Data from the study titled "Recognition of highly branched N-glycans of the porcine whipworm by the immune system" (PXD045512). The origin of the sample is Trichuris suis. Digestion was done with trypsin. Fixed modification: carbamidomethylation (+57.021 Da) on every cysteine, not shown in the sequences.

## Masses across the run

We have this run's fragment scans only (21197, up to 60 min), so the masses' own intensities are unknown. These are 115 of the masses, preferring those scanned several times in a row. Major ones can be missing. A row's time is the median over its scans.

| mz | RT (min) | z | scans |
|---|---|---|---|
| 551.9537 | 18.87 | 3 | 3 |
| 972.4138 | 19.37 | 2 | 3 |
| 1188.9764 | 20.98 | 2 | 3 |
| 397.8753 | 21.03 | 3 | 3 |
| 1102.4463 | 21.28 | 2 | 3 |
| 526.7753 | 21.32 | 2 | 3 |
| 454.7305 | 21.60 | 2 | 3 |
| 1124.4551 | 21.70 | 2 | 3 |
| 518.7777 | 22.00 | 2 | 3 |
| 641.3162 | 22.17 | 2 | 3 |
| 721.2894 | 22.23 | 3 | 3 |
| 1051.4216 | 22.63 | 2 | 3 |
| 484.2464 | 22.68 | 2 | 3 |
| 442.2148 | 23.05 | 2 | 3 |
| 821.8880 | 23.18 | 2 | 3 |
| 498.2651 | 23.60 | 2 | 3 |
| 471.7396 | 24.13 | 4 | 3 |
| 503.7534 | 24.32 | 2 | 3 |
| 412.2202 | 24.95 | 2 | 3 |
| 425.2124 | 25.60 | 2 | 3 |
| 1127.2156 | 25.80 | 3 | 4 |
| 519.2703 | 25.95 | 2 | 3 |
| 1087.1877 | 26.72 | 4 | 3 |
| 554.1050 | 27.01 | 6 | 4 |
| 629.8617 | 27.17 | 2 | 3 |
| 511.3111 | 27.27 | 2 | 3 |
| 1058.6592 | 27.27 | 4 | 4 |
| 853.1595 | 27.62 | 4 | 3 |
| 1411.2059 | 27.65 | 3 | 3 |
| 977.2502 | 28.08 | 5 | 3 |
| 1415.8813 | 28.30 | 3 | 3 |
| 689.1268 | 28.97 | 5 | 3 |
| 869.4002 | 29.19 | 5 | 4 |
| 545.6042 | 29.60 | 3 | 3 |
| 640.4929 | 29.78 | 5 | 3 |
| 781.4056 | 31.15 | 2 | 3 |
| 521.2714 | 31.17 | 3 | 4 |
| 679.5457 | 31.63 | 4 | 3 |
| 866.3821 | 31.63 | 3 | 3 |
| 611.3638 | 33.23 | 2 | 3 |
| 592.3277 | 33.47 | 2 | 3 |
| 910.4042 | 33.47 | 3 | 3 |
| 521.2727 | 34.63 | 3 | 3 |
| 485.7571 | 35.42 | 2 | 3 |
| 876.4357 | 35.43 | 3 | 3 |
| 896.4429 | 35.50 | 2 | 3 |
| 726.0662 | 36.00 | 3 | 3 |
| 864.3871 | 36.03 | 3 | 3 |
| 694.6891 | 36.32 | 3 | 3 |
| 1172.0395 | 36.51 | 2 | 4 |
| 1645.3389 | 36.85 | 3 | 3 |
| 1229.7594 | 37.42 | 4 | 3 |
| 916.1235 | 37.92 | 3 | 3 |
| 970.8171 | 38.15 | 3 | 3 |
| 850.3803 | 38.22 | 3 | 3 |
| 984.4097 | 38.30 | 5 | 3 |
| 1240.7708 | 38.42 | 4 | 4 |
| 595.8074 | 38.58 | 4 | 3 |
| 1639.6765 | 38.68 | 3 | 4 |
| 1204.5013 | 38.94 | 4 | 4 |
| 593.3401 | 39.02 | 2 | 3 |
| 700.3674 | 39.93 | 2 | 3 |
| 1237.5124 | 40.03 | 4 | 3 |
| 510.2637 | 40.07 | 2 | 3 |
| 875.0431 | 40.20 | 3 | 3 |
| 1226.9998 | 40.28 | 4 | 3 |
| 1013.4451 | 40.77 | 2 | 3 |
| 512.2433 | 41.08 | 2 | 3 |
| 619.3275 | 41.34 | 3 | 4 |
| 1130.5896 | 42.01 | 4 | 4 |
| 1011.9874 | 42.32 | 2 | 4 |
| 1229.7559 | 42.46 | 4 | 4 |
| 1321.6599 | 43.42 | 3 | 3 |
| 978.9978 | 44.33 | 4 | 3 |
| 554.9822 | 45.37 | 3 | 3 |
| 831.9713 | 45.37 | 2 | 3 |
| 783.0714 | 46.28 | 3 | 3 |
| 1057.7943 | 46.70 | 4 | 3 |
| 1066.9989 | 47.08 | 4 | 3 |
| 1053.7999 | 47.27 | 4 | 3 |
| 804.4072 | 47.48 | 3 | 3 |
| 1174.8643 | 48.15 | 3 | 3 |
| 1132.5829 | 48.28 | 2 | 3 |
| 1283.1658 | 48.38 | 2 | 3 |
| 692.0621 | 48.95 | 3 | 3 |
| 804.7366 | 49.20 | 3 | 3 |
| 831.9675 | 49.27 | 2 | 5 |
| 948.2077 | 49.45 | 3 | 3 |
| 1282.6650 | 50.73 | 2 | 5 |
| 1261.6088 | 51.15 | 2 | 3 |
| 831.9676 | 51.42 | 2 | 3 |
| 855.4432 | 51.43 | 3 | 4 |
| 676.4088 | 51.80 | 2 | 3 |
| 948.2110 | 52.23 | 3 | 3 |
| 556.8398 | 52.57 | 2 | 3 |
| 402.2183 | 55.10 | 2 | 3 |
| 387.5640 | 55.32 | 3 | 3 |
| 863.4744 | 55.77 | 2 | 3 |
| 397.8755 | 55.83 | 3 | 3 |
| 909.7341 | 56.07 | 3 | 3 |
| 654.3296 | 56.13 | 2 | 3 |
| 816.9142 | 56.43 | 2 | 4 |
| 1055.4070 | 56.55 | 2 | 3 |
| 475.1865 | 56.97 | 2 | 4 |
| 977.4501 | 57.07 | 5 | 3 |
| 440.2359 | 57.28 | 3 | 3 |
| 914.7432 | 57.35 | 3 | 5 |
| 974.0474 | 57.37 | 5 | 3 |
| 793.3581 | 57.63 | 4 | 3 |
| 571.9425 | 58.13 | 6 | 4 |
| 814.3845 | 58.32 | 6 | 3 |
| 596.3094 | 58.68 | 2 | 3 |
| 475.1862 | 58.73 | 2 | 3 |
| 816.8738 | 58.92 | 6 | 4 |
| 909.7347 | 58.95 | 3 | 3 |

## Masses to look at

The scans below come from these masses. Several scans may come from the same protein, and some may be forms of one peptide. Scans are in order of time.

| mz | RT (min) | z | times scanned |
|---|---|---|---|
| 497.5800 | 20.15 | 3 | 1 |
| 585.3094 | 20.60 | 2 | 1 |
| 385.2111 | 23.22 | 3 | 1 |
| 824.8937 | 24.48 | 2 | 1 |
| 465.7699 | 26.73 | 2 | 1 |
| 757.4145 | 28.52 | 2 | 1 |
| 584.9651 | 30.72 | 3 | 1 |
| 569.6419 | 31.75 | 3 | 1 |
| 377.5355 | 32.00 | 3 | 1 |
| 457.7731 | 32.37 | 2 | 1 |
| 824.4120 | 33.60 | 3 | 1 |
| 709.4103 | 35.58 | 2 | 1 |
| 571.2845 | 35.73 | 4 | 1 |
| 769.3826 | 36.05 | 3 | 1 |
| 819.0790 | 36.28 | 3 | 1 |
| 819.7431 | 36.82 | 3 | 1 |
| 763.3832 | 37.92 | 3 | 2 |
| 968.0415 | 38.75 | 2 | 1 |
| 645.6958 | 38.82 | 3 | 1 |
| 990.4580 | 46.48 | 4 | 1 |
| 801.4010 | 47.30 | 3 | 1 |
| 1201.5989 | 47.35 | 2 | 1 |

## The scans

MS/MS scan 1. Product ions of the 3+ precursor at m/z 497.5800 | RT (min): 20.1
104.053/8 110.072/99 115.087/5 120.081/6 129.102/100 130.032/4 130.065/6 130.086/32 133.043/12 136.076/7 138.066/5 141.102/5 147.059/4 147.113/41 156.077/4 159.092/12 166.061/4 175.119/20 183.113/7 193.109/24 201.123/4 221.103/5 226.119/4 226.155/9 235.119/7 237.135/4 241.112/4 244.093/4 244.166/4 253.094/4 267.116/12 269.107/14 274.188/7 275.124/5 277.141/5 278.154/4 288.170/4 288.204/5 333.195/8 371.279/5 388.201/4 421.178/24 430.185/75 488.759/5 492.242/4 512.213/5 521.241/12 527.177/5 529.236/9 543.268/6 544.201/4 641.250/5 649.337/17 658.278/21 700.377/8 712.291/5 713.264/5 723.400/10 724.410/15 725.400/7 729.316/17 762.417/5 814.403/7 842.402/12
Sequence: QRDEEALKDQMK (99%)
From: Myosin-3 (M513_03222, A0A085MX24)
Assignments:
129.102: y_1-H2O
147.113: y_1
130.086: y_1-NH3
658.278: b_5
649.337: y_5
729.316: b_6
521.241: y_4
842.402: b_7
529.236: b_4
104.053: imm(M)
814.403: a_7
543.268: b_9(2+)
641.250: b_5-NH3
712.291: b_6-NH3
762.417: y_6
512.213: b_4-NH3
388.201: y_3-H2O
278.154: y_2

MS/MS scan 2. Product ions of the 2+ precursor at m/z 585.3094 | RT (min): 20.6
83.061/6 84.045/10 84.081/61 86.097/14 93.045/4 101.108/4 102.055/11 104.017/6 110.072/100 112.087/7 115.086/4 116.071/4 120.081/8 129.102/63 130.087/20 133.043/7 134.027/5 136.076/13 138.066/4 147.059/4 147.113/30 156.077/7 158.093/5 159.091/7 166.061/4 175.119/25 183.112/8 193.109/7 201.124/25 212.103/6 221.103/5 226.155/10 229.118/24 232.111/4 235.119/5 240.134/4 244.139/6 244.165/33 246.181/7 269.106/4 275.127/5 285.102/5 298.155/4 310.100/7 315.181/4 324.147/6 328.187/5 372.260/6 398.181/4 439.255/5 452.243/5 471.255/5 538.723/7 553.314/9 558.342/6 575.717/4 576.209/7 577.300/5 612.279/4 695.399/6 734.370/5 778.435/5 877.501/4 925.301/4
Sequence: VEVM(ox)HWKPK (99%)
From: procollagen-proline 4-dioxygenase (M513_11518, A0A085LRK3)
Assignments:
110.072: imm(H)
129.102: y_1-H2O
84.081: imm(K-NH3)
244.165: y_2
147.113: y_1
201.124: a_2
229.118: b_2
130.087: y_1-NH3
102.055: imm(E)
84.045: imm(E-H2O)
226.155: y_2-H2O
553.314: prec-CH4SO(2+)
159.091: imm(W)
695.399: y_5
558.342: y_4
372.260: y_3
439.255: y_7-CH4SO(2+)
471.255: y_7(2+)
328.187: b_3
778.435: y_6-CH4SO
452.243: HWK internal
877.501: y_7-CH4SO
101.108: imm(K)
612.279: b_5

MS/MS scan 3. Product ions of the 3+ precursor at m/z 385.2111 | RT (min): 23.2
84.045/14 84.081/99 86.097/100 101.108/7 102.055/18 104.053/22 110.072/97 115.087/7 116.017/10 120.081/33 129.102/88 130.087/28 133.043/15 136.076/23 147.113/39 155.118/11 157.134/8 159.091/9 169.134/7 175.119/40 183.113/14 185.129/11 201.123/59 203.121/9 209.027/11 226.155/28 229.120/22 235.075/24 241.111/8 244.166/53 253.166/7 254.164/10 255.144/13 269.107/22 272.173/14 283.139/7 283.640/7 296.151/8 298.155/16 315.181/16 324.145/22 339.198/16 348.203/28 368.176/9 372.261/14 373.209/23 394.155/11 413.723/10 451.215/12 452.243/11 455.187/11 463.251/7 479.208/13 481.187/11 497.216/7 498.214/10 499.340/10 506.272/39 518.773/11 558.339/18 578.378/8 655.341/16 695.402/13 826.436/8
Relative to scan 2, this peptide measures about 15.99 Da lighter. The peaks in common include scan 2's b_2, y_1, y_2, y_3, y_4 and y_5.
Sequence: VEVMHWKPK (99%)
From: procollagen-proline 4-dioxygenase (M513_11518, A0A085LRK3)
Assignments:
84.081: imm(K-NH3)
110.072: imm(H)
129.102: y_1-H2O
201.123: a_2
244.166: y_2
147.113: y_1
130.087: y_1-NH3
348.203: y_5(2+)
226.155: y_2-H2O
229.120: b_2
104.053: imm(M)
558.339: y_4
102.055: imm(E)
84.045: imm(E-H2O)
372.261: y_3
695.402: y_5
518.773: y_8-H2O(2+)
452.243: HWK internal
455.187: MHW internal
413.723: y_6(2+)
159.091: imm(W)
368.176: VMH internal
826.436: y_6
101.108: imm(K)
497.216: EVMH internal

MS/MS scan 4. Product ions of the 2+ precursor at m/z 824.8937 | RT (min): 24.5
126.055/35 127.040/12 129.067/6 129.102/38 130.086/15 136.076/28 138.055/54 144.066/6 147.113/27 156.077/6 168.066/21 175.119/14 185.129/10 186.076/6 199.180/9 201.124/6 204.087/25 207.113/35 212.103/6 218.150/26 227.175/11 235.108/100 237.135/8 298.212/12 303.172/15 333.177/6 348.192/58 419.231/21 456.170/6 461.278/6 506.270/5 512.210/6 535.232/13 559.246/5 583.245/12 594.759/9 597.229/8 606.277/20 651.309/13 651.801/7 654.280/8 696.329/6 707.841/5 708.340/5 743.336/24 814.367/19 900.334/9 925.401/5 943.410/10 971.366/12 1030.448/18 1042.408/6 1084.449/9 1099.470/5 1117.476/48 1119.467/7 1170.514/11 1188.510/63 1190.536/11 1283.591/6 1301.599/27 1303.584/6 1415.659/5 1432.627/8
Sequence: YAILASSEAHASDDAK (99%)
From: Myosin-3 (M513_03222, A0A085MX24)
Assignments:
235.108: b_2
1188.510: y_12
348.192: b_3
1117.476: y_11
129.102: y_1-H2O
207.113: a_2
136.076: imm(Y)
1301.599: y_13
147.113: y_1
218.150: y_2
743.336: y_7
606.277: y_6
814.367: y_8
1030.448: y_10
130.086: y_1-NH3
535.232: y_5
651.309: y_13(2+)
298.212: AIL internal
1170.514: y_12-H2O
227.175: IL internal
943.410: y_9
185.129: AI internal
199.180: IL-CO internal
594.759: y_12(2+)
333.177: y_3
201.124: y_2-NH3
1283.591: y_13-H2O
461.278: b_4
925.401: y_9-H2O
559.246: y_11(2+)
708.340: y_14(2+)+i
707.841: y_14(2+)
1099.470: y_11-H2O

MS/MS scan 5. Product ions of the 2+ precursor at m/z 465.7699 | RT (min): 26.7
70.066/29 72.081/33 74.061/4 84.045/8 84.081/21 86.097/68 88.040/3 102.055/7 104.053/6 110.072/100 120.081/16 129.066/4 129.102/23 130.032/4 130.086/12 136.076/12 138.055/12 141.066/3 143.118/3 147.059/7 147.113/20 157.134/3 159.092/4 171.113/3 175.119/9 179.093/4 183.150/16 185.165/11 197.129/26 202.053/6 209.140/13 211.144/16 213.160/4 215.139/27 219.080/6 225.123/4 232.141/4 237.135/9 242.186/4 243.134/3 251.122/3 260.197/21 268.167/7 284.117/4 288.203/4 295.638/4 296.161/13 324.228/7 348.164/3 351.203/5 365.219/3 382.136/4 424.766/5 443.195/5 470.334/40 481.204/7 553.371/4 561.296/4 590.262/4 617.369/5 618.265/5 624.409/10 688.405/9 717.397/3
Sequence: ELAM(ox)PILK (90%)
From: procollagen-proline 4-dioxygenase (M513_11518, A0A085LRK3)
Assignments:
86.097: imm(L/I)
470.334: y_4
70.066: imm(P)
215.139: a_2
129.102: y_1-H2O
84.081: imm(K-NH3)
260.197: y_2
147.113: y_1
296.161: b_3-H2O
130.086: y_1-NH3
624.409: y_6-CH4SO
688.405: y_6
84.045: imm(E-H2O)
324.228: PIL internal
102.055: a_1
104.053: imm(M)
443.195: b_4-H2O
617.369: y_5
242.186: y_2-H2O
225.123: b_2-H2O
553.371: y_5-CH4SO
243.134: b_2

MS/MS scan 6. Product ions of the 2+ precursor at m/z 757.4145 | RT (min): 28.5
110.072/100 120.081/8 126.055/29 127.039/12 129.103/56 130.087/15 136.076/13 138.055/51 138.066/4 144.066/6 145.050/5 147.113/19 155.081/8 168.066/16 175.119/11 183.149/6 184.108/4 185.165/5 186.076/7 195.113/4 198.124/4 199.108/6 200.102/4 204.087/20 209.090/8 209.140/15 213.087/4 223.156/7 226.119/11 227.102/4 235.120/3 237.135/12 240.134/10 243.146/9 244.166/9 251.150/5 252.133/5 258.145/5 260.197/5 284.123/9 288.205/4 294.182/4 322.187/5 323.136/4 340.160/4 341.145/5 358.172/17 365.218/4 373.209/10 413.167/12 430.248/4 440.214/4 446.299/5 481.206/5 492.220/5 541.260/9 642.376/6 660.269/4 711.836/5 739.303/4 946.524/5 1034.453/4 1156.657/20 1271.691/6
Sequence: NKDPLNDTAVSVLK (90%)
From: Myosin-3 (M513_03222, A0A085MX24)
Assignments:
129.103: y_1-H2O
1156.657: y_11
147.113: y_1
358.172: b_3
130.087: y_1-NH3
226.119: b_2-NH3
243.146: b_2
1271.691: y_12
341.145: b_3-NH3
946.524: y_9
260.197: y_2
446.299: y_4
340.160: b_3-H2O

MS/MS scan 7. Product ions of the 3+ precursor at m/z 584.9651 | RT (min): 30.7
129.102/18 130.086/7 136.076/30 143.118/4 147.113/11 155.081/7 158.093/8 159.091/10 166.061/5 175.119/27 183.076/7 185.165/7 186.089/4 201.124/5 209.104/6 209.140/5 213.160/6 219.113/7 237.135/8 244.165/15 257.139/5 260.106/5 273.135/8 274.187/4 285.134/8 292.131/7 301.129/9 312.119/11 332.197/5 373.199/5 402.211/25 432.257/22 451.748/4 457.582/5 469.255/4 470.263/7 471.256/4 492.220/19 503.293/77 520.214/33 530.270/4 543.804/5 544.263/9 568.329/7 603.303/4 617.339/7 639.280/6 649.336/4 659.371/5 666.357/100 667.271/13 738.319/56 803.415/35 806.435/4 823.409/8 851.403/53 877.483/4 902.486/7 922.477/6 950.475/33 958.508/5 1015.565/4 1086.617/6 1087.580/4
Sequence: (pyro)-QAEAHFALVHYAGTVR (99%)
From: Myosin-3 (M513_03222, A0A085MX24)
Assignments:
666.357: y_6
503.293: y_5
738.319: b_7
851.403: b_8
803.415: y_7
520.214: b_5
950.475: b_9
136.076: imm(Y)
175.119: y_1
402.211: y_7(2+)
432.257: y_4
492.220: a_5
312.119: b_3
544.263: b_10(2+)
301.129: HY internal
158.093: y_1-NH3
285.134: HF internal
273.135: HY-CO internal
823.409: a_8
237.135: VH internal
902.486: y_8
219.113: FA internal
183.076: b_2
292.131: YAG internal
185.165: LV-CO internal
617.339: y_11(2+)
155.081: a_2
213.160: LV internal
209.104: AH internal
922.477: a_9
332.197: FAL internal
209.140: VH-CO internal
543.804: y_10(2+)
257.139: HF-CO internal
201.124: TV internal
274.187: y_2
469.255: HFAL internal
1015.565: y_9
451.748: y_8(2+)
649.336: y_6-NH3

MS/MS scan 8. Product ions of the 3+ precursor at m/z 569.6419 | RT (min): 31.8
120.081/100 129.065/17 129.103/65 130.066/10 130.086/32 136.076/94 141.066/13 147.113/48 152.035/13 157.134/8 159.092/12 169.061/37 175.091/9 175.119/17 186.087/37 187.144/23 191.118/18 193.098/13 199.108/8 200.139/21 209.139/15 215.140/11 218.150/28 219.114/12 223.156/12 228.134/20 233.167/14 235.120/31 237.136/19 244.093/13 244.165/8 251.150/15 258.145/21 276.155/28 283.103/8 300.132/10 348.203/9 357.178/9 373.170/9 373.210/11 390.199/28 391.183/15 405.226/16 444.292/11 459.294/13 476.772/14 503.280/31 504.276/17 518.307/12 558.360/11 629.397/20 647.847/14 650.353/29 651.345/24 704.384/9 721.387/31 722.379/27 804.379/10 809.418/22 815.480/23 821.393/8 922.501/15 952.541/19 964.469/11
Sequence: GQNLDQVHWAVGALAK (90%)
From: Myosin-3 (M513_03222, A0A085MX24)
Assignments:
129.103: y_1-H2O
147.113: y_1
186.087: b_2
169.061: b_2-NH3
130.086: y_1-NH3
218.150: y_2
815.480: y_8
200.139: y_2-H2O
228.134: AVG internal
629.397: y_7
952.541: y_9
647.847: y_12(2+)
476.772: y_9(2+)
459.294: y_5
159.092: imm(W)
558.360: y_6
300.132: b_3
704.384: y_13(2+)
357.178: LDQ internal
283.103: b_3-NH3

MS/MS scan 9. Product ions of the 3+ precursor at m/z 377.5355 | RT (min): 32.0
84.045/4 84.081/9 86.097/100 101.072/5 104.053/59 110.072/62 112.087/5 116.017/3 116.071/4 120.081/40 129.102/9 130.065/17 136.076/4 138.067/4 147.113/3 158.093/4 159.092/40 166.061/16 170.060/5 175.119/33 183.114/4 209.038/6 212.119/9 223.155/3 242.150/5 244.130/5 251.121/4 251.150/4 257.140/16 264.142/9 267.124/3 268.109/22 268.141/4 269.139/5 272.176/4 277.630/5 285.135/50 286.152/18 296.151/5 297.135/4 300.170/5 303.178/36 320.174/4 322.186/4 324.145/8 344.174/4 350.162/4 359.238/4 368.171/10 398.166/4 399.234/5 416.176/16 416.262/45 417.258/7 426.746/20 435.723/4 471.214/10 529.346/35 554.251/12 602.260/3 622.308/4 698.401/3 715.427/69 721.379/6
Sequence: MFHWLIQR (99%)
From: Myosin-3 (M513_03222, A0A085MX24)
Assignments:
86.097: imm(L/I)
715.427: y_5
110.072: imm(H)
104.053: imm(M)
285.135: FH internal
416.262: y_3
159.092: imm(W)
120.081: imm(F)
303.178: y_2
529.346: y_4
175.119: y_1
426.746: y_6(2+)
286.152: y_2-NH3
257.140: FH-CO internal
416.176: b_3
471.214: FHW internal
324.145: HW internal
242.150: IQ internal
296.151: HW-CO internal
399.234: y_3-NH3
112.087: imm(R-NH3)
300.170: WL internal
101.072: imm(Q)
158.093: y_1-NH3
251.121: a_2
398.166: b_3-H2O
272.176: WL-CO internal
84.045: imm(Q-NH3)
698.401: y_5-NH3
602.260: b_4

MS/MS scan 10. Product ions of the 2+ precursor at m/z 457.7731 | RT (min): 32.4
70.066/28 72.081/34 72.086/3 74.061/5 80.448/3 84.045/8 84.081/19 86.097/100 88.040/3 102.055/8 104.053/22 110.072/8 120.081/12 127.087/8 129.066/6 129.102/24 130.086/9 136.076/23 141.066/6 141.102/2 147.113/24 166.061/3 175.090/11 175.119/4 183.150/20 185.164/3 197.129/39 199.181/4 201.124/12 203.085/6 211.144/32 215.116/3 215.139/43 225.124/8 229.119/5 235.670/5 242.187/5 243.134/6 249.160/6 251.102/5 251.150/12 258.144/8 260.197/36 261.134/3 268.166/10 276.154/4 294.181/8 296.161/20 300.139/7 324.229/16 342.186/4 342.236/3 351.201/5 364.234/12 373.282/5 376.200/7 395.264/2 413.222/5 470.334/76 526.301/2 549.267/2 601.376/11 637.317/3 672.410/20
Against scan 5, this peptide measures about 15.99 Da lighter. Shared peaks include scan 5's b_2, y_1, y_2 and y_4. Shifted by that mass: scan 5's y_5 to 601.376, y_6 to 672.410.
Sequence: ELAMPILK (98%)
From: procollagen-proline 4-dioxygenase (M513_11518, A0A085LRK3)
Assignments:
86.097: imm(L/I)
470.334: y_4
215.139: a_2
260.197: y_2
211.144: PI internal
70.066: imm(P)
129.102: y_1-H2O
147.113: y_1
104.053: imm(M)
296.161: b_3-H2O
183.150: PI-CO internal
672.410: y_6
84.081: imm(K-NH3)
324.229: PIL internal
601.376: y_5
175.090: AM-CO internal
130.086: y_1-NH3
102.055: a_1
84.045: imm(E-H2O)
225.124: b_2-H2O
300.139: AMP internal
203.085: AM internal
243.134: b_2
373.282: y_3
242.187: y_2-H2O
413.222: LAMP internal
235.670: y_4(2+)
342.186: MPI internal

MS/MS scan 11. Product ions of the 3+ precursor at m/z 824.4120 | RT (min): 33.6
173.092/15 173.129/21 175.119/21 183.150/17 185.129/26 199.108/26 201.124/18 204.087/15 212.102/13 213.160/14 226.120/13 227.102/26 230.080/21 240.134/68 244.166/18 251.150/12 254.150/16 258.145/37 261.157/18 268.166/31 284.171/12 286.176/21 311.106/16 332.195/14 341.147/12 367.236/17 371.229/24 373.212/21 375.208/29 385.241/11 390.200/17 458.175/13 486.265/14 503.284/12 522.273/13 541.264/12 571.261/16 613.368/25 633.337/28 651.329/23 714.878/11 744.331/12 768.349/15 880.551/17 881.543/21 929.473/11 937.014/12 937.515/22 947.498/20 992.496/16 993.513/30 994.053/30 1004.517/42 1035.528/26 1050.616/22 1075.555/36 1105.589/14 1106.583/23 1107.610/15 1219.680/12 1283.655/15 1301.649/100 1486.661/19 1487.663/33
Sequence: IATVLFYM(ox)SQPEAGGGTVFTTHK (90%)
From: procollagen-proline 4-dioxygenase (M513_11518, A0A085LRK3)
Assignments:
1301.649: y_13
240.134: GTV-H2O internal
1004.517: y_10
258.145: GTV internal
1075.555: y_11
268.166: b_3-H2O
633.337: y_5
185.129: b_2
1106.583: b_10-CH4SO
651.329: y_13(2+)
286.176: b_3
947.498: y_9
367.236: b_4-H2O
571.261: LFYM(ox) internal
1283.655: y_13-H2O
486.265: y_4
458.175: FYM(ox) internal
284.171: y_2
929.473: y_9-H2O
385.241: b_4

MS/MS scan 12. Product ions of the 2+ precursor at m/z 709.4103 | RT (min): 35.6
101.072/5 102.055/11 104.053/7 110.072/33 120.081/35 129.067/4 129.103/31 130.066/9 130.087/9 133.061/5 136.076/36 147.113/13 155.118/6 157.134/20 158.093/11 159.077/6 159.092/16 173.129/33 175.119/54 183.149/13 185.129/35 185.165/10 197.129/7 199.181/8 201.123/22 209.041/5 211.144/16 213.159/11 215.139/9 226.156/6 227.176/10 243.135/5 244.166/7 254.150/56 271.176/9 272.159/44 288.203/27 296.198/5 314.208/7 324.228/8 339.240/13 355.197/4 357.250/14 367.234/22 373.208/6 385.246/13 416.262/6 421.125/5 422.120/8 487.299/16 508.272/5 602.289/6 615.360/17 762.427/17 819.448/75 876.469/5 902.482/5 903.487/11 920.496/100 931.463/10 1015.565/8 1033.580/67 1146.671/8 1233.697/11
Sequence: LASILTGFQAQIR (99%)
From: Myosin-3 (M513_03222, A0A085MX24)
Assignments:
920.496: y_8
819.448: y_7
1033.580: y_9
254.150: b_3-H2O
175.119: y_1
272.159: b_3
120.081: imm(F)
185.129: b_2
173.129: SI-CO internal
288.203: y_2
201.123: SI internal
367.234: b_4-H2O
157.134: a_2
762.427: y_6
615.360: y_5
487.299: y_4
357.250: a_4
385.246: b_4
1233.697: y_11
158.093: y_1-NH3
227.176: IL internal
215.139: LT internal
271.176: y_2-NH3
1015.565: y_9-H2O
199.181: IL-CO internal
1146.671: y_10
244.166: a_3
197.129: LT-H2O internal
314.208: SIL internal
159.077: AS internal
416.262: y_3
101.072: imm(Q)
296.198: SIL-H2O internal
902.482: y_8-H2O

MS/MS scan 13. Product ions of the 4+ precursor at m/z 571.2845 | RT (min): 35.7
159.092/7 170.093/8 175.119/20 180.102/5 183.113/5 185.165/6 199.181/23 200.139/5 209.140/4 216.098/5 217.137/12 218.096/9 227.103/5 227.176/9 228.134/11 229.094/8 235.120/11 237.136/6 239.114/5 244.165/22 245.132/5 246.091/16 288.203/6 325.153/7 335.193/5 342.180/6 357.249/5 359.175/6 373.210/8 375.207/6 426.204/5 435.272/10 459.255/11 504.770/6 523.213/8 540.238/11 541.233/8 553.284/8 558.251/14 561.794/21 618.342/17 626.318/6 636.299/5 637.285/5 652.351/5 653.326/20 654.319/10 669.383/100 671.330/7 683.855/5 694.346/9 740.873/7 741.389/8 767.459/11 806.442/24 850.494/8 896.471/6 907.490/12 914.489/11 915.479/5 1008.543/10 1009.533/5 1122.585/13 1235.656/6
Sequence: ESLNNLMNMLNTTHPHFIR (99%)
From: Myosin-3 (M513_03222, A0A085MX24)
Assignments:
669.383: y_5
806.442: y_6
561.794: y_9(2+)
653.326: b_6-H2O
175.119: y_1
618.342: y_10(2+)
246.091: MN internal
558.251: b_5
1122.585: y_9
217.137: LM-CO internal
907.490: y_7
228.134: LN internal
540.238: b_5-H2O
235.120: HP internal
1008.543: y_8
435.272: y_3
218.096: MN-CO internal
553.284: y_9-NH3(2+)
229.094: NN internal
740.873: y_12(2+)
671.330: b_6
359.175: NLM internal
288.203: y_2
342.180: LNN internal
504.770: y_8(2+)
1235.656: y_10
683.855: y_11(2+)
426.204: b_4-H2O
200.139: LN-CO internal
239.114: TH internal
335.193: y_5(2+)
216.098: NT internal
245.132: LM internal
652.351: y_5-NH3

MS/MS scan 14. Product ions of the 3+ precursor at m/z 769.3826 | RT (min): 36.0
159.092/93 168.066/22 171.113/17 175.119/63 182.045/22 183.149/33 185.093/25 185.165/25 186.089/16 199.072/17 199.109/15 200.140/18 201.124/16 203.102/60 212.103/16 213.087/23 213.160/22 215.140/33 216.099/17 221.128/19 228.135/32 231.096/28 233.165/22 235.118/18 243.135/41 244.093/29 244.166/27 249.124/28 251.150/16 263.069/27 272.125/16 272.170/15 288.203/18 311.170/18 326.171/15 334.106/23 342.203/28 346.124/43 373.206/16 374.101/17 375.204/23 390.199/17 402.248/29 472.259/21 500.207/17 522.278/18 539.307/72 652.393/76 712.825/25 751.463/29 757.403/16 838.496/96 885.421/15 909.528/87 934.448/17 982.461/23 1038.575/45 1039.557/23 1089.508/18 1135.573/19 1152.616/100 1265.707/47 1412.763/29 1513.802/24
Sequence: TEDM(ox)ANLTFLNEASVLHNLR via the M+2 peak (95%)
From: Myosin-3 (M513_03222, A0A085MX24)
Assignments:
1152.616: y_10
838.496: y_7
909.528: y_8
652.393: y_5
539.307: y_4
175.119: y_1
203.102: a_2
1265.707: y_11
1038.575: y_9
346.124: b_3
215.140: LT internal
228.135: NL internal
751.463: y_6
1412.763: y_12
402.248: y_3
244.093: NE internal
249.124: TF internal
231.096: b_2
263.069: DM(ox) internal
185.165: VL-CO internal
1513.802: y_13
375.204: FLN internal
334.106: DM(ox)A internal
213.087: b_2-H2O
213.160: VL internal
1135.573: y_10-NH3
221.128: TF-CO internal
200.140: NL-CO internal
288.203: y_2
522.278: y_4-NH3
216.099: NE-CO internal
251.150: LH internal
757.403: y_13(2+)
186.089: AN internal

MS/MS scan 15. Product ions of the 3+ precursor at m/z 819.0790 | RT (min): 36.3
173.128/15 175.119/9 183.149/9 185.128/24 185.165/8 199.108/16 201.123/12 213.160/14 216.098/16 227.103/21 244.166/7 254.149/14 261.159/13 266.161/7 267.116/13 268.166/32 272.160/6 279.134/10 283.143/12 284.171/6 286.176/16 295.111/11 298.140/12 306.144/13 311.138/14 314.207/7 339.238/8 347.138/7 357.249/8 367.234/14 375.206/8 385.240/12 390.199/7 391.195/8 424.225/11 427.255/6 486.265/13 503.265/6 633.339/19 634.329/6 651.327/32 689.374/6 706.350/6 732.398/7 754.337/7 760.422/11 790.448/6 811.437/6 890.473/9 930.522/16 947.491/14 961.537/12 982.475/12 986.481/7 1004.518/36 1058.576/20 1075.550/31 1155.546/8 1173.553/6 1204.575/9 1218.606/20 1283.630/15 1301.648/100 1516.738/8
Relative to scan 11, the neutral mass is about 16.00 Da lighter. Recurring here: scan 11's y_2, y_4, y_5, y_9, y_10, y_11, y_13 and y_13(2+).
Sequence: IATVLFYMSQPEAGGGTVFTTHK (99%)
From: procollagen-proline 4-dioxygenase (M513_11518, A0A085LRK3)
Assignments:
1301.648: y_13
1004.518: y_10
651.327: y_13(2+)
268.166: b_3-H2O
1075.550: y_11
185.128: b_2
227.103: PE internal
633.339: y_5
286.176: b_3
216.098: SQ internal
199.108: PE-CO internal
1283.630: y_13-H2O
173.128: TV-CO internal
254.149: ATV-H2O internal
947.491: y_9
367.234: b_4-H2O
311.138: FY internal
213.160: VL internal
261.159: LF internal
486.265: y_4
267.116: YM-CO internal
201.123: TV internal
283.143: FY-CO internal
298.140: PEA internal
385.240: b_4
424.225: LFY internal
295.111: YM internal
890.473: y_8
185.165: VL-CO internal
1516.738: y_15
357.249: a_4
266.161: y_2-H2O
314.207: TVL internal
347.138: MSQ internal
732.398: y_6
272.160: ATV internal
706.350: y_14-H2O(2+)
790.448: b_7-H2O
284.171: y_2

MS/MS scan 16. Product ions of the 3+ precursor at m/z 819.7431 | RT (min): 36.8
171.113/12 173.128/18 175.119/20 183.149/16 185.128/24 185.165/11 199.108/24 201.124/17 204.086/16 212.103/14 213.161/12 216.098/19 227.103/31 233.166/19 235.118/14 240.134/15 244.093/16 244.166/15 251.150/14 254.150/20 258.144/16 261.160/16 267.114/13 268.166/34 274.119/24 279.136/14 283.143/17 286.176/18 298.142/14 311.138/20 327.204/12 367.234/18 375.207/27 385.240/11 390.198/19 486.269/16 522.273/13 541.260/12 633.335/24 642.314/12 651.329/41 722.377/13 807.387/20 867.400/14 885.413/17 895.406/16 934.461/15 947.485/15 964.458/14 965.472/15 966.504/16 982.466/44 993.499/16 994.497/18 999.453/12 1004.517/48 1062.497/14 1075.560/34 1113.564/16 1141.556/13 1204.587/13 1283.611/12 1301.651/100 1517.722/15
Sequence: IATVLFYMSQ(deam)PEAGGGTVFTTHK via the M+1 peak (85%)
From: procollagen-proline 4-dioxygenase (M513_11518, A0A085LRK3)
Assignments:
1301.651: y_13
1004.517: y_10
651.329: y_13(2+)
1075.560: y_11
268.166: b_3-H2O
633.335: y_5
185.128: b_2
216.098: GGT internal
286.176: b_3
367.234: b_4-H2O
258.144: GTV internal
486.269: y_4
947.485: y_9
1517.722: y_15
240.134: GTV-H2O internal
298.142: PEA internal
1204.587: y_12
642.314: y_13-H2O(2+)
385.240: b_4

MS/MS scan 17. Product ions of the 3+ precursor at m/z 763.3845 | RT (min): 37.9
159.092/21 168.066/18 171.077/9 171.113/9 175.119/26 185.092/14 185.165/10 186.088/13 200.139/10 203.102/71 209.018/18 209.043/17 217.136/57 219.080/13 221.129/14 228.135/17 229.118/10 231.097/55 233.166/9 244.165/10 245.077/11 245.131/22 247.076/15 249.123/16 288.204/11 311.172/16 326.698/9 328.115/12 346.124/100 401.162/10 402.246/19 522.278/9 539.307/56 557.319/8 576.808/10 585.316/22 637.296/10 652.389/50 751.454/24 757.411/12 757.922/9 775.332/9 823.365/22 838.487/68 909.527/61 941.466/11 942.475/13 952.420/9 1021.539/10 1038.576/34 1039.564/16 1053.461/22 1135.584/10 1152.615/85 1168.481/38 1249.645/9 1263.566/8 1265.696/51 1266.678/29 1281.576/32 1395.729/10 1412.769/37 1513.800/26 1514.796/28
Sequence: TEDMANLTFLNEASVLHNLR (99%)
From: Myosin-3 (M513_03222, A0A085MX24)
Assignments:
346.124: b_3
1152.615: y_10
203.102: a_2
838.487: y_7
909.527: y_8
539.307: y_4
231.097: b_2
1265.696: y_11
652.389: y_5
1412.769: y_12
1038.576: y_9
1514.796: y_13+i
175.119: y_1
1513.800: y_13
751.454: y_6
402.246: y_3
228.135: NL internal
249.123: TF internal
247.076: DM internal
221.129: TF-CO internal
186.088: AN internal
219.080: DM-CO internal
328.115: b_3-H2O
757.411: y_13(2+)
245.077: ED internal
288.204: y_2
1021.539: y_9-NH3
576.808: y_10(2+)
200.139: NL-CO internal
1135.584: y_10-NH3
1395.729: y_12-NH3
775.332: b_7
326.698: y_5(2+)
522.278: y_4-NH3

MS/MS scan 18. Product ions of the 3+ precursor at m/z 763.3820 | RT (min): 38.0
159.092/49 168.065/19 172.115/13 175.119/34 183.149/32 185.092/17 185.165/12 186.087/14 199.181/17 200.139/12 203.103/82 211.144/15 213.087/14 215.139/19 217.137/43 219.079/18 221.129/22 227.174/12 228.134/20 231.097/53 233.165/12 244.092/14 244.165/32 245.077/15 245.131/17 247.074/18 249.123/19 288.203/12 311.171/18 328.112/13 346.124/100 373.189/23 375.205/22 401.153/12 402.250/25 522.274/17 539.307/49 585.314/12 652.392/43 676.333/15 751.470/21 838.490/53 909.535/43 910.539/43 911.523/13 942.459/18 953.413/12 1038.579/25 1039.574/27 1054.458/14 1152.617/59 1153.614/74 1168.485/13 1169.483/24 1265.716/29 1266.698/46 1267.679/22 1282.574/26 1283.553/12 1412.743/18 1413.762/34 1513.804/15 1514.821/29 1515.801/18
The same precursor as scan 17 and at about the same time. Recurring here: scan 17's y_6, y_7, y_8, y_9, y_10, y_11, y_12 and y_13.
Sequence: TEDMANLTFLNEASVLHNLR (99%)
From: Myosin-3 (M513_03222, A0A085MX24)
Assignments:
346.124: b_3
203.103: a_2
1153.614: y_10+i
1152.617: y_10
231.097: b_2
838.490: y_7
539.307: y_4
910.539: y_8+i
652.392: y_5
909.535: y_8
175.119: y_1
1265.716: y_11
1039.574: y_9+i
1038.579: y_9
402.250: y_3
221.129: TF-CO internal
375.205: FLN internal
751.470: y_6
228.134: NL internal
249.123: TF internal
215.139: LT internal
1412.743: y_12
247.074: DM internal
219.079: DM-CO internal
522.274: y_4-NH3
1513.804: y_13
245.077: ED internal
213.087: b_2-H2O
186.087: AN internal
244.092: NE internal
328.112: b_3-H2O
288.203: y_2
200.139: NL-CO internal

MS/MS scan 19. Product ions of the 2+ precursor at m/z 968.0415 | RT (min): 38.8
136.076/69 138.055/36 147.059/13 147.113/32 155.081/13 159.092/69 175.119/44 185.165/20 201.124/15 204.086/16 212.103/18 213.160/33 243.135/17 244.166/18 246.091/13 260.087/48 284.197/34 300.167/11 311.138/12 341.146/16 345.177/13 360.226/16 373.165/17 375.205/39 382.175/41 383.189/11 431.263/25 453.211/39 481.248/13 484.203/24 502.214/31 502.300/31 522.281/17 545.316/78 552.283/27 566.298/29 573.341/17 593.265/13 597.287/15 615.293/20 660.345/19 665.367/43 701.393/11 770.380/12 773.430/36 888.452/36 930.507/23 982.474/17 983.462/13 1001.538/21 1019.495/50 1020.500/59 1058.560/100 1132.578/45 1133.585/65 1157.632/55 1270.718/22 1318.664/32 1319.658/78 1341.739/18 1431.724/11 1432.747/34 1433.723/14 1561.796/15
Sequence: VIAYFAIVGATQQAAAAAAK (99%)
From: Myosin-3 (M513_03222, A0A085MX24)
Assignments:
1058.560: y_12
136.076: imm(Y)
1157.632: y_13
665.367: b_6
382.175: AYF internal
453.211: AYFA internal
284.197: b_3
213.160: b_2
147.113: y_1
502.300: y_6
431.263: y_5
930.507: y_10
1270.718: y_14
1001.538: y_11
185.165: a_2
1341.739: y_15
573.341: y_7
360.226: y_4
201.124: y_2-NH3
701.393: y_8
Probably mixed in: SGDLELWLMDIDGANKR, charge 2, m/z 966.97; its peaks: y_1 175.119, b_3 260.087, b_5 502.214, y_5 545.316, y_6 660.345, y_7 773.430, y_8 888.452, y_9 1019.495, y_10 1132.578, y_11 1318.664

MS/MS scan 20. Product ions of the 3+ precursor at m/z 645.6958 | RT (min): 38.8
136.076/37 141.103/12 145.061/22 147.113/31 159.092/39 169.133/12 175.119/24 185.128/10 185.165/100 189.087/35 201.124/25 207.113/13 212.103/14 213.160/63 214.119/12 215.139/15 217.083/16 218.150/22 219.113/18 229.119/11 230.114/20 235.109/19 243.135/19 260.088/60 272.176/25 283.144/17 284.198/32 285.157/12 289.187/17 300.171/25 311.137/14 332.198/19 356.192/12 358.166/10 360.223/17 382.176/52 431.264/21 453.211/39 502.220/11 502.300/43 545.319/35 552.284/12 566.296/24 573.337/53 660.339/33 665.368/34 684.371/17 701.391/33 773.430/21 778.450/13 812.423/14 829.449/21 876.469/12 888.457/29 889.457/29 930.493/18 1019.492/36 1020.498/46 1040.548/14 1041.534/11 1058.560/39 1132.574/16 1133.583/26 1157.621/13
The same neutral mass as scan 19, at another charge and at about the same time. The peaks in common include that scan's y_4, y_5, y_6, y_7, y_8, y_10, y_12 and y_13.
Sequence: VIAYFAIVGATQQAAAAAAK (99%)
From: Myosin-3 (M513_03222, A0A085MX24)
Assignments:
185.165: a_2
213.160: b_2
573.337: y_7
382.176: AYF internal
502.300: y_6
1058.560: y_12
453.211: AYFA internal
136.076: imm(Y)
665.368: b_6
701.391: y_8
284.198: b_3
147.113: y_1
201.124: y_2-NH3
218.150: y_2
431.264: y_5
829.449: y_9
230.114: TQ internal
235.109: AY internal
332.198: FAI internal
219.113: FA internal
930.493: y_10
360.223: y_4
283.144: YF-CO internal
289.187: y_3
684.371: y_8-NH3
212.103: TQ-H2O internal
812.423: y_9-NH3
1040.548: y_12-H2O
311.137: YF internal
778.450: b_7
1157.621: y_13
207.113: AY-CO internal
285.157: AAAA internal
214.119: AAA internal
1041.534: y_12-NH3
185.128: IA internal
Probably mixed in: SGDLELWLMDIDGANKR, charge 3, m/z 644.99; its peaks: b_2 145.061, y_1 175.119, b_3 260.088, y_5 545.319, y_6 660.339, y_7 773.430, y_8 888.457, y_9 1019.492, y_10 1132.574

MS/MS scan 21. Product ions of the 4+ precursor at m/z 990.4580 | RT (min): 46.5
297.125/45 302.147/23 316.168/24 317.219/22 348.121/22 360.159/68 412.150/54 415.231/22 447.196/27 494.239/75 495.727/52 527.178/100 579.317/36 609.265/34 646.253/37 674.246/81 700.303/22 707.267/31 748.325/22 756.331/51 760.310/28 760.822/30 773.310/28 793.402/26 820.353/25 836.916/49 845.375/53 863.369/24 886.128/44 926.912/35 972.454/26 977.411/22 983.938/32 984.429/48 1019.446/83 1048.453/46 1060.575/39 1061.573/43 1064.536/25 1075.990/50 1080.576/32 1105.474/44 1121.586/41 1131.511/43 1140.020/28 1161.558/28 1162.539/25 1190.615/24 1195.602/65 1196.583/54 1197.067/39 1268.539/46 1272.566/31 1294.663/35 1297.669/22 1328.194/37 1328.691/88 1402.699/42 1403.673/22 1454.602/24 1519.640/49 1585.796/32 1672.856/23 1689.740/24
Sequence: IDMMTDLSMDTAELLQIANYGIGGHYDPHFDMSTR (90%)
From: procollagen-proline 4-dioxygenase (M513_11518, A0A085LRK3)
Assignments:
1019.446: y_18(2+)
494.239: y_4
360.159: b_3
845.375: y_15(2+)
495.727: y_8(2+)
756.331: y_6
1075.990: y_19(2+)
1519.640: y_13
1268.539: y_10
1105.474: y_9
1131.511: y_20-NH3(2+)
926.912: y_16(2+)
609.265: y_5
983.938: y_17(2+)
707.267: b_6
1140.020: y_20(2+)
447.196: y_7(2+)
820.353: b_7
1689.740: y_15
1454.602: b_13
348.121: MTD internal
1403.673: y_25(2+)
Probably mixed in: APFPGFLINLIDSPGHVDFSSEVTAALR, charge 3, m/z 990.85; its peaks: b_3 316.168, y_10 1080.576, y_11 1195.602, y_12 1294.663, y_15 1585.796

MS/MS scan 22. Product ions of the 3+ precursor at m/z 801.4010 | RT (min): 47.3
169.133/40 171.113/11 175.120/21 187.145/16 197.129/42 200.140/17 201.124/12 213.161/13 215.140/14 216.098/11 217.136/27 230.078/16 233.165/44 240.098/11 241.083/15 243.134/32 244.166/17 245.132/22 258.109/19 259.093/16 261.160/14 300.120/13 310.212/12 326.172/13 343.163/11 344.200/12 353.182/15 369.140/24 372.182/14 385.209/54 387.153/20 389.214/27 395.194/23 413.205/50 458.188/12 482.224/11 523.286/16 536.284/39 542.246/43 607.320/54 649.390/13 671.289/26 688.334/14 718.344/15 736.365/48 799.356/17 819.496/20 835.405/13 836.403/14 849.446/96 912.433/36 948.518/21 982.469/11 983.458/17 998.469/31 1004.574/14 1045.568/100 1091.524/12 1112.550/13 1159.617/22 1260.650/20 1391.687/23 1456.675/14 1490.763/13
Sequence: (pyro)-QSTLEEQIVMTNPVLEAFGNAK (99%)
From: Myosin-3 (M513_03222, A0A085MX24)
Assignments:
1045.568: y_10
849.446: y_8
607.320: y_6
385.209: a_4
413.205: b_4
736.365: y_7
542.246: b_5
197.129: PV internal
169.133: PV-CO internal
536.284: y_5
912.433: b_8
243.134: LE internal
389.214: y_4
671.289: b_6
369.140: EEQ-H2O internal
395.194: b_4-H2O
1391.687: y_13
1159.617: y_11
948.518: y_9
387.153: EEQ internal
1260.650: y_12
258.109: EQ internal
200.140: y_2-H2O
799.356: b_7
187.145: TL-CO internal
523.286: y_10(2+)
259.093: EE internal
718.344: y_7-H2O
241.083: EE-H2O internal
215.140: TL internal
372.182: y_4-NH3
213.161: IV internal
1490.763: y_14
300.120: b_3
201.124: y_2-NH3
310.212: PVL internal
344.200: IVM internal
240.098: EQ-H2O internal
216.098: TN internal

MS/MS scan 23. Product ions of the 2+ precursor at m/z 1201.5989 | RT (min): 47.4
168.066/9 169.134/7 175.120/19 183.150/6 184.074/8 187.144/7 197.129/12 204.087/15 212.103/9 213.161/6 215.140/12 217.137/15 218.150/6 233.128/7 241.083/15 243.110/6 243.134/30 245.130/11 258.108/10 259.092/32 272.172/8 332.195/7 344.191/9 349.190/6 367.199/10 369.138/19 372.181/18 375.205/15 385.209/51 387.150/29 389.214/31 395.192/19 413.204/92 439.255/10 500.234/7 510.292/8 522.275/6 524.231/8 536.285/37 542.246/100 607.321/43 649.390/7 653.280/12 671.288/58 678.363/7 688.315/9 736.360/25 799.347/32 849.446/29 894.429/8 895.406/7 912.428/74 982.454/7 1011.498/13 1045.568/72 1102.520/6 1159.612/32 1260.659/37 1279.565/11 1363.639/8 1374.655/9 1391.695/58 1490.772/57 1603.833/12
The same neutral mass as scan 22, in a different charge state and at about the same time. Recurring here: scan 22's y_6, y_7, y_8, y_10, y_11, y_12, y_13 and y_14.
Sequence: (pyro)-QSTLEEQIVMTNPVLEAFGNAK (99%)
From: Myosin-3 (M513_03222, A0A085MX24)
Assignments:
542.246: b_5
413.204: b_4
912.428: b_8
1045.568: y_10
1391.695: y_13
671.288: b_6
1490.772: y_14
385.209: a_4
607.321: y_6
1260.659: y_12
536.285: y_5
259.092: EE internal
1159.612: y_11
799.347: b_7
389.214: y_4
243.134: LE internal
387.150: EEQ internal
849.446: y_8
736.360: y_7
395.192: b_4-H2O
369.138: EEQ-H2O internal
241.083: EE-H2O internal
1011.498: b_9
215.140: TL internal
197.129: PV internal
653.280: b_6-H2O
258.108: EQ internal
439.255: PVLE internal
212.103: NP internal
510.292: PVLEA internal
524.231: b_5-H2O
894.429: b_8-H2O
332.195: y_3
895.406: b_8-NH3
169.134: PV-CO internal
187.144: TL-CO internal
500.234: LEEQ internal
218.150: y_2
243.110: GNA internal
213.161: IV internal

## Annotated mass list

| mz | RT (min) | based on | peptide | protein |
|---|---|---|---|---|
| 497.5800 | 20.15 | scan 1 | QRDEEALKDQMK | Myosin-3 (A0A085MX24) |
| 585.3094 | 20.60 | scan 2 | VEVM(ox)HWKPK | procollagen-proline 4-dioxygenase (A0A085LRK3) |
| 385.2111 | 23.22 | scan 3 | VEVMHWKPK | procollagen-proline 4-dioxygenase (A0A085LRK3) |
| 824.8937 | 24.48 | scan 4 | YAILASSEAHASDDAK | Myosin-3 (A0A085MX24) |
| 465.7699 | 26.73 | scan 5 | ELAM(ox)PILK | procollagen-proline 4-dioxygenase (A0A085LRK3) |
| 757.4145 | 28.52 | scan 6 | NKDPLNDTAVSVLK | Myosin-3 (A0A085MX24) |
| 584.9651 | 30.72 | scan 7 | (pyro)-QAEAHFALVHYAGTVR | Myosin-3 (A0A085MX24) |
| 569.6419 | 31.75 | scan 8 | GQNLDQVHWAVGALAK | Myosin-3 (A0A085MX24) |
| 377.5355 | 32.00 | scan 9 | MFHWLIQR | Myosin-3 (A0A085MX24) |
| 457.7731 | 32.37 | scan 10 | ELAMPILK | procollagen-proline 4-dioxygenase (A0A085LRK3) |
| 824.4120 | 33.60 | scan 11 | IATVLFYM(ox)SQPEAGGGTVFTTHK | procollagen-proline 4-dioxygenase (A0A085LRK3) |
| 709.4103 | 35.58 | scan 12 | LASILTGFQAQIR | Myosin-3 (A0A085MX24) |
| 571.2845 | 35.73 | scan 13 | ESLNNLMNMLNTTHPHFIR | Myosin-3 (A0A085MX24) |
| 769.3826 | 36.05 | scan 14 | TEDM(ox)ANLTFLNEASVLHNLR via the M+2 peak | Myosin-3 (A0A085MX24) |
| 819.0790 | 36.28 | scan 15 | IATVLFYMSQPEAGGGTVFTTHK | procollagen-proline 4-dioxygenase (A0A085LRK3) |
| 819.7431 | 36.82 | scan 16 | IATVLFYMSQ(deam)PEAGGGTVFTTHK via the M+1 peak | procollagen-proline 4-dioxygenase (A0A085LRK3) |
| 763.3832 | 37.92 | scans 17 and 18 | TEDMANLTFLNEASVLHNLR | Myosin-3 (A0A085MX24) |
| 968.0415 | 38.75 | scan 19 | VIAYFAIVGATQQAAAAAAK | Myosin-3 (A0A085MX24) |
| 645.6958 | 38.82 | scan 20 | VIAYFAIVGATQQAAAAAAK | Myosin-3 (A0A085MX24) |
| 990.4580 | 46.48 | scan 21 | IDMMTDLSMDTAELLQIANYGIGGHYDPHFDMSTR | procollagen-proline 4-dioxygenase (A0A085LRK3) |
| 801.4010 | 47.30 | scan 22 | (pyro)-QSTLEEQIVMTNPVLEAFGNAK | Myosin-3 (A0A085MX24) |
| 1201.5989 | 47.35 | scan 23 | (pyro)-QSTLEEQIVMTNPVLEAFGNAK | Myosin-3 (A0A085MX24) |

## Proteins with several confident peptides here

- Scans 1, 4, 6, 7, 8, 9, 12, 13, 14, 17, 18, 19, 20, 22 and 23: 11 peptides of Myosin-3 (M513_03222, A0A085MX24). These scans cover residues 17-28, 86-105, 190-209, 217-238, 418-433, 439-446, 579-594, 604-617, 666-684, 735-750 and 796-808 of its 1975 residues.
- Scans 2, 3, 5, 10, 11, 15, 16 and 21: 4 peptides of procollagen-proline 4-dioxygenase (M513_11518, A0A085LRK3). These scans cover residues 329-337, 355-362, 402-436 and 472-494 of its 571 residues.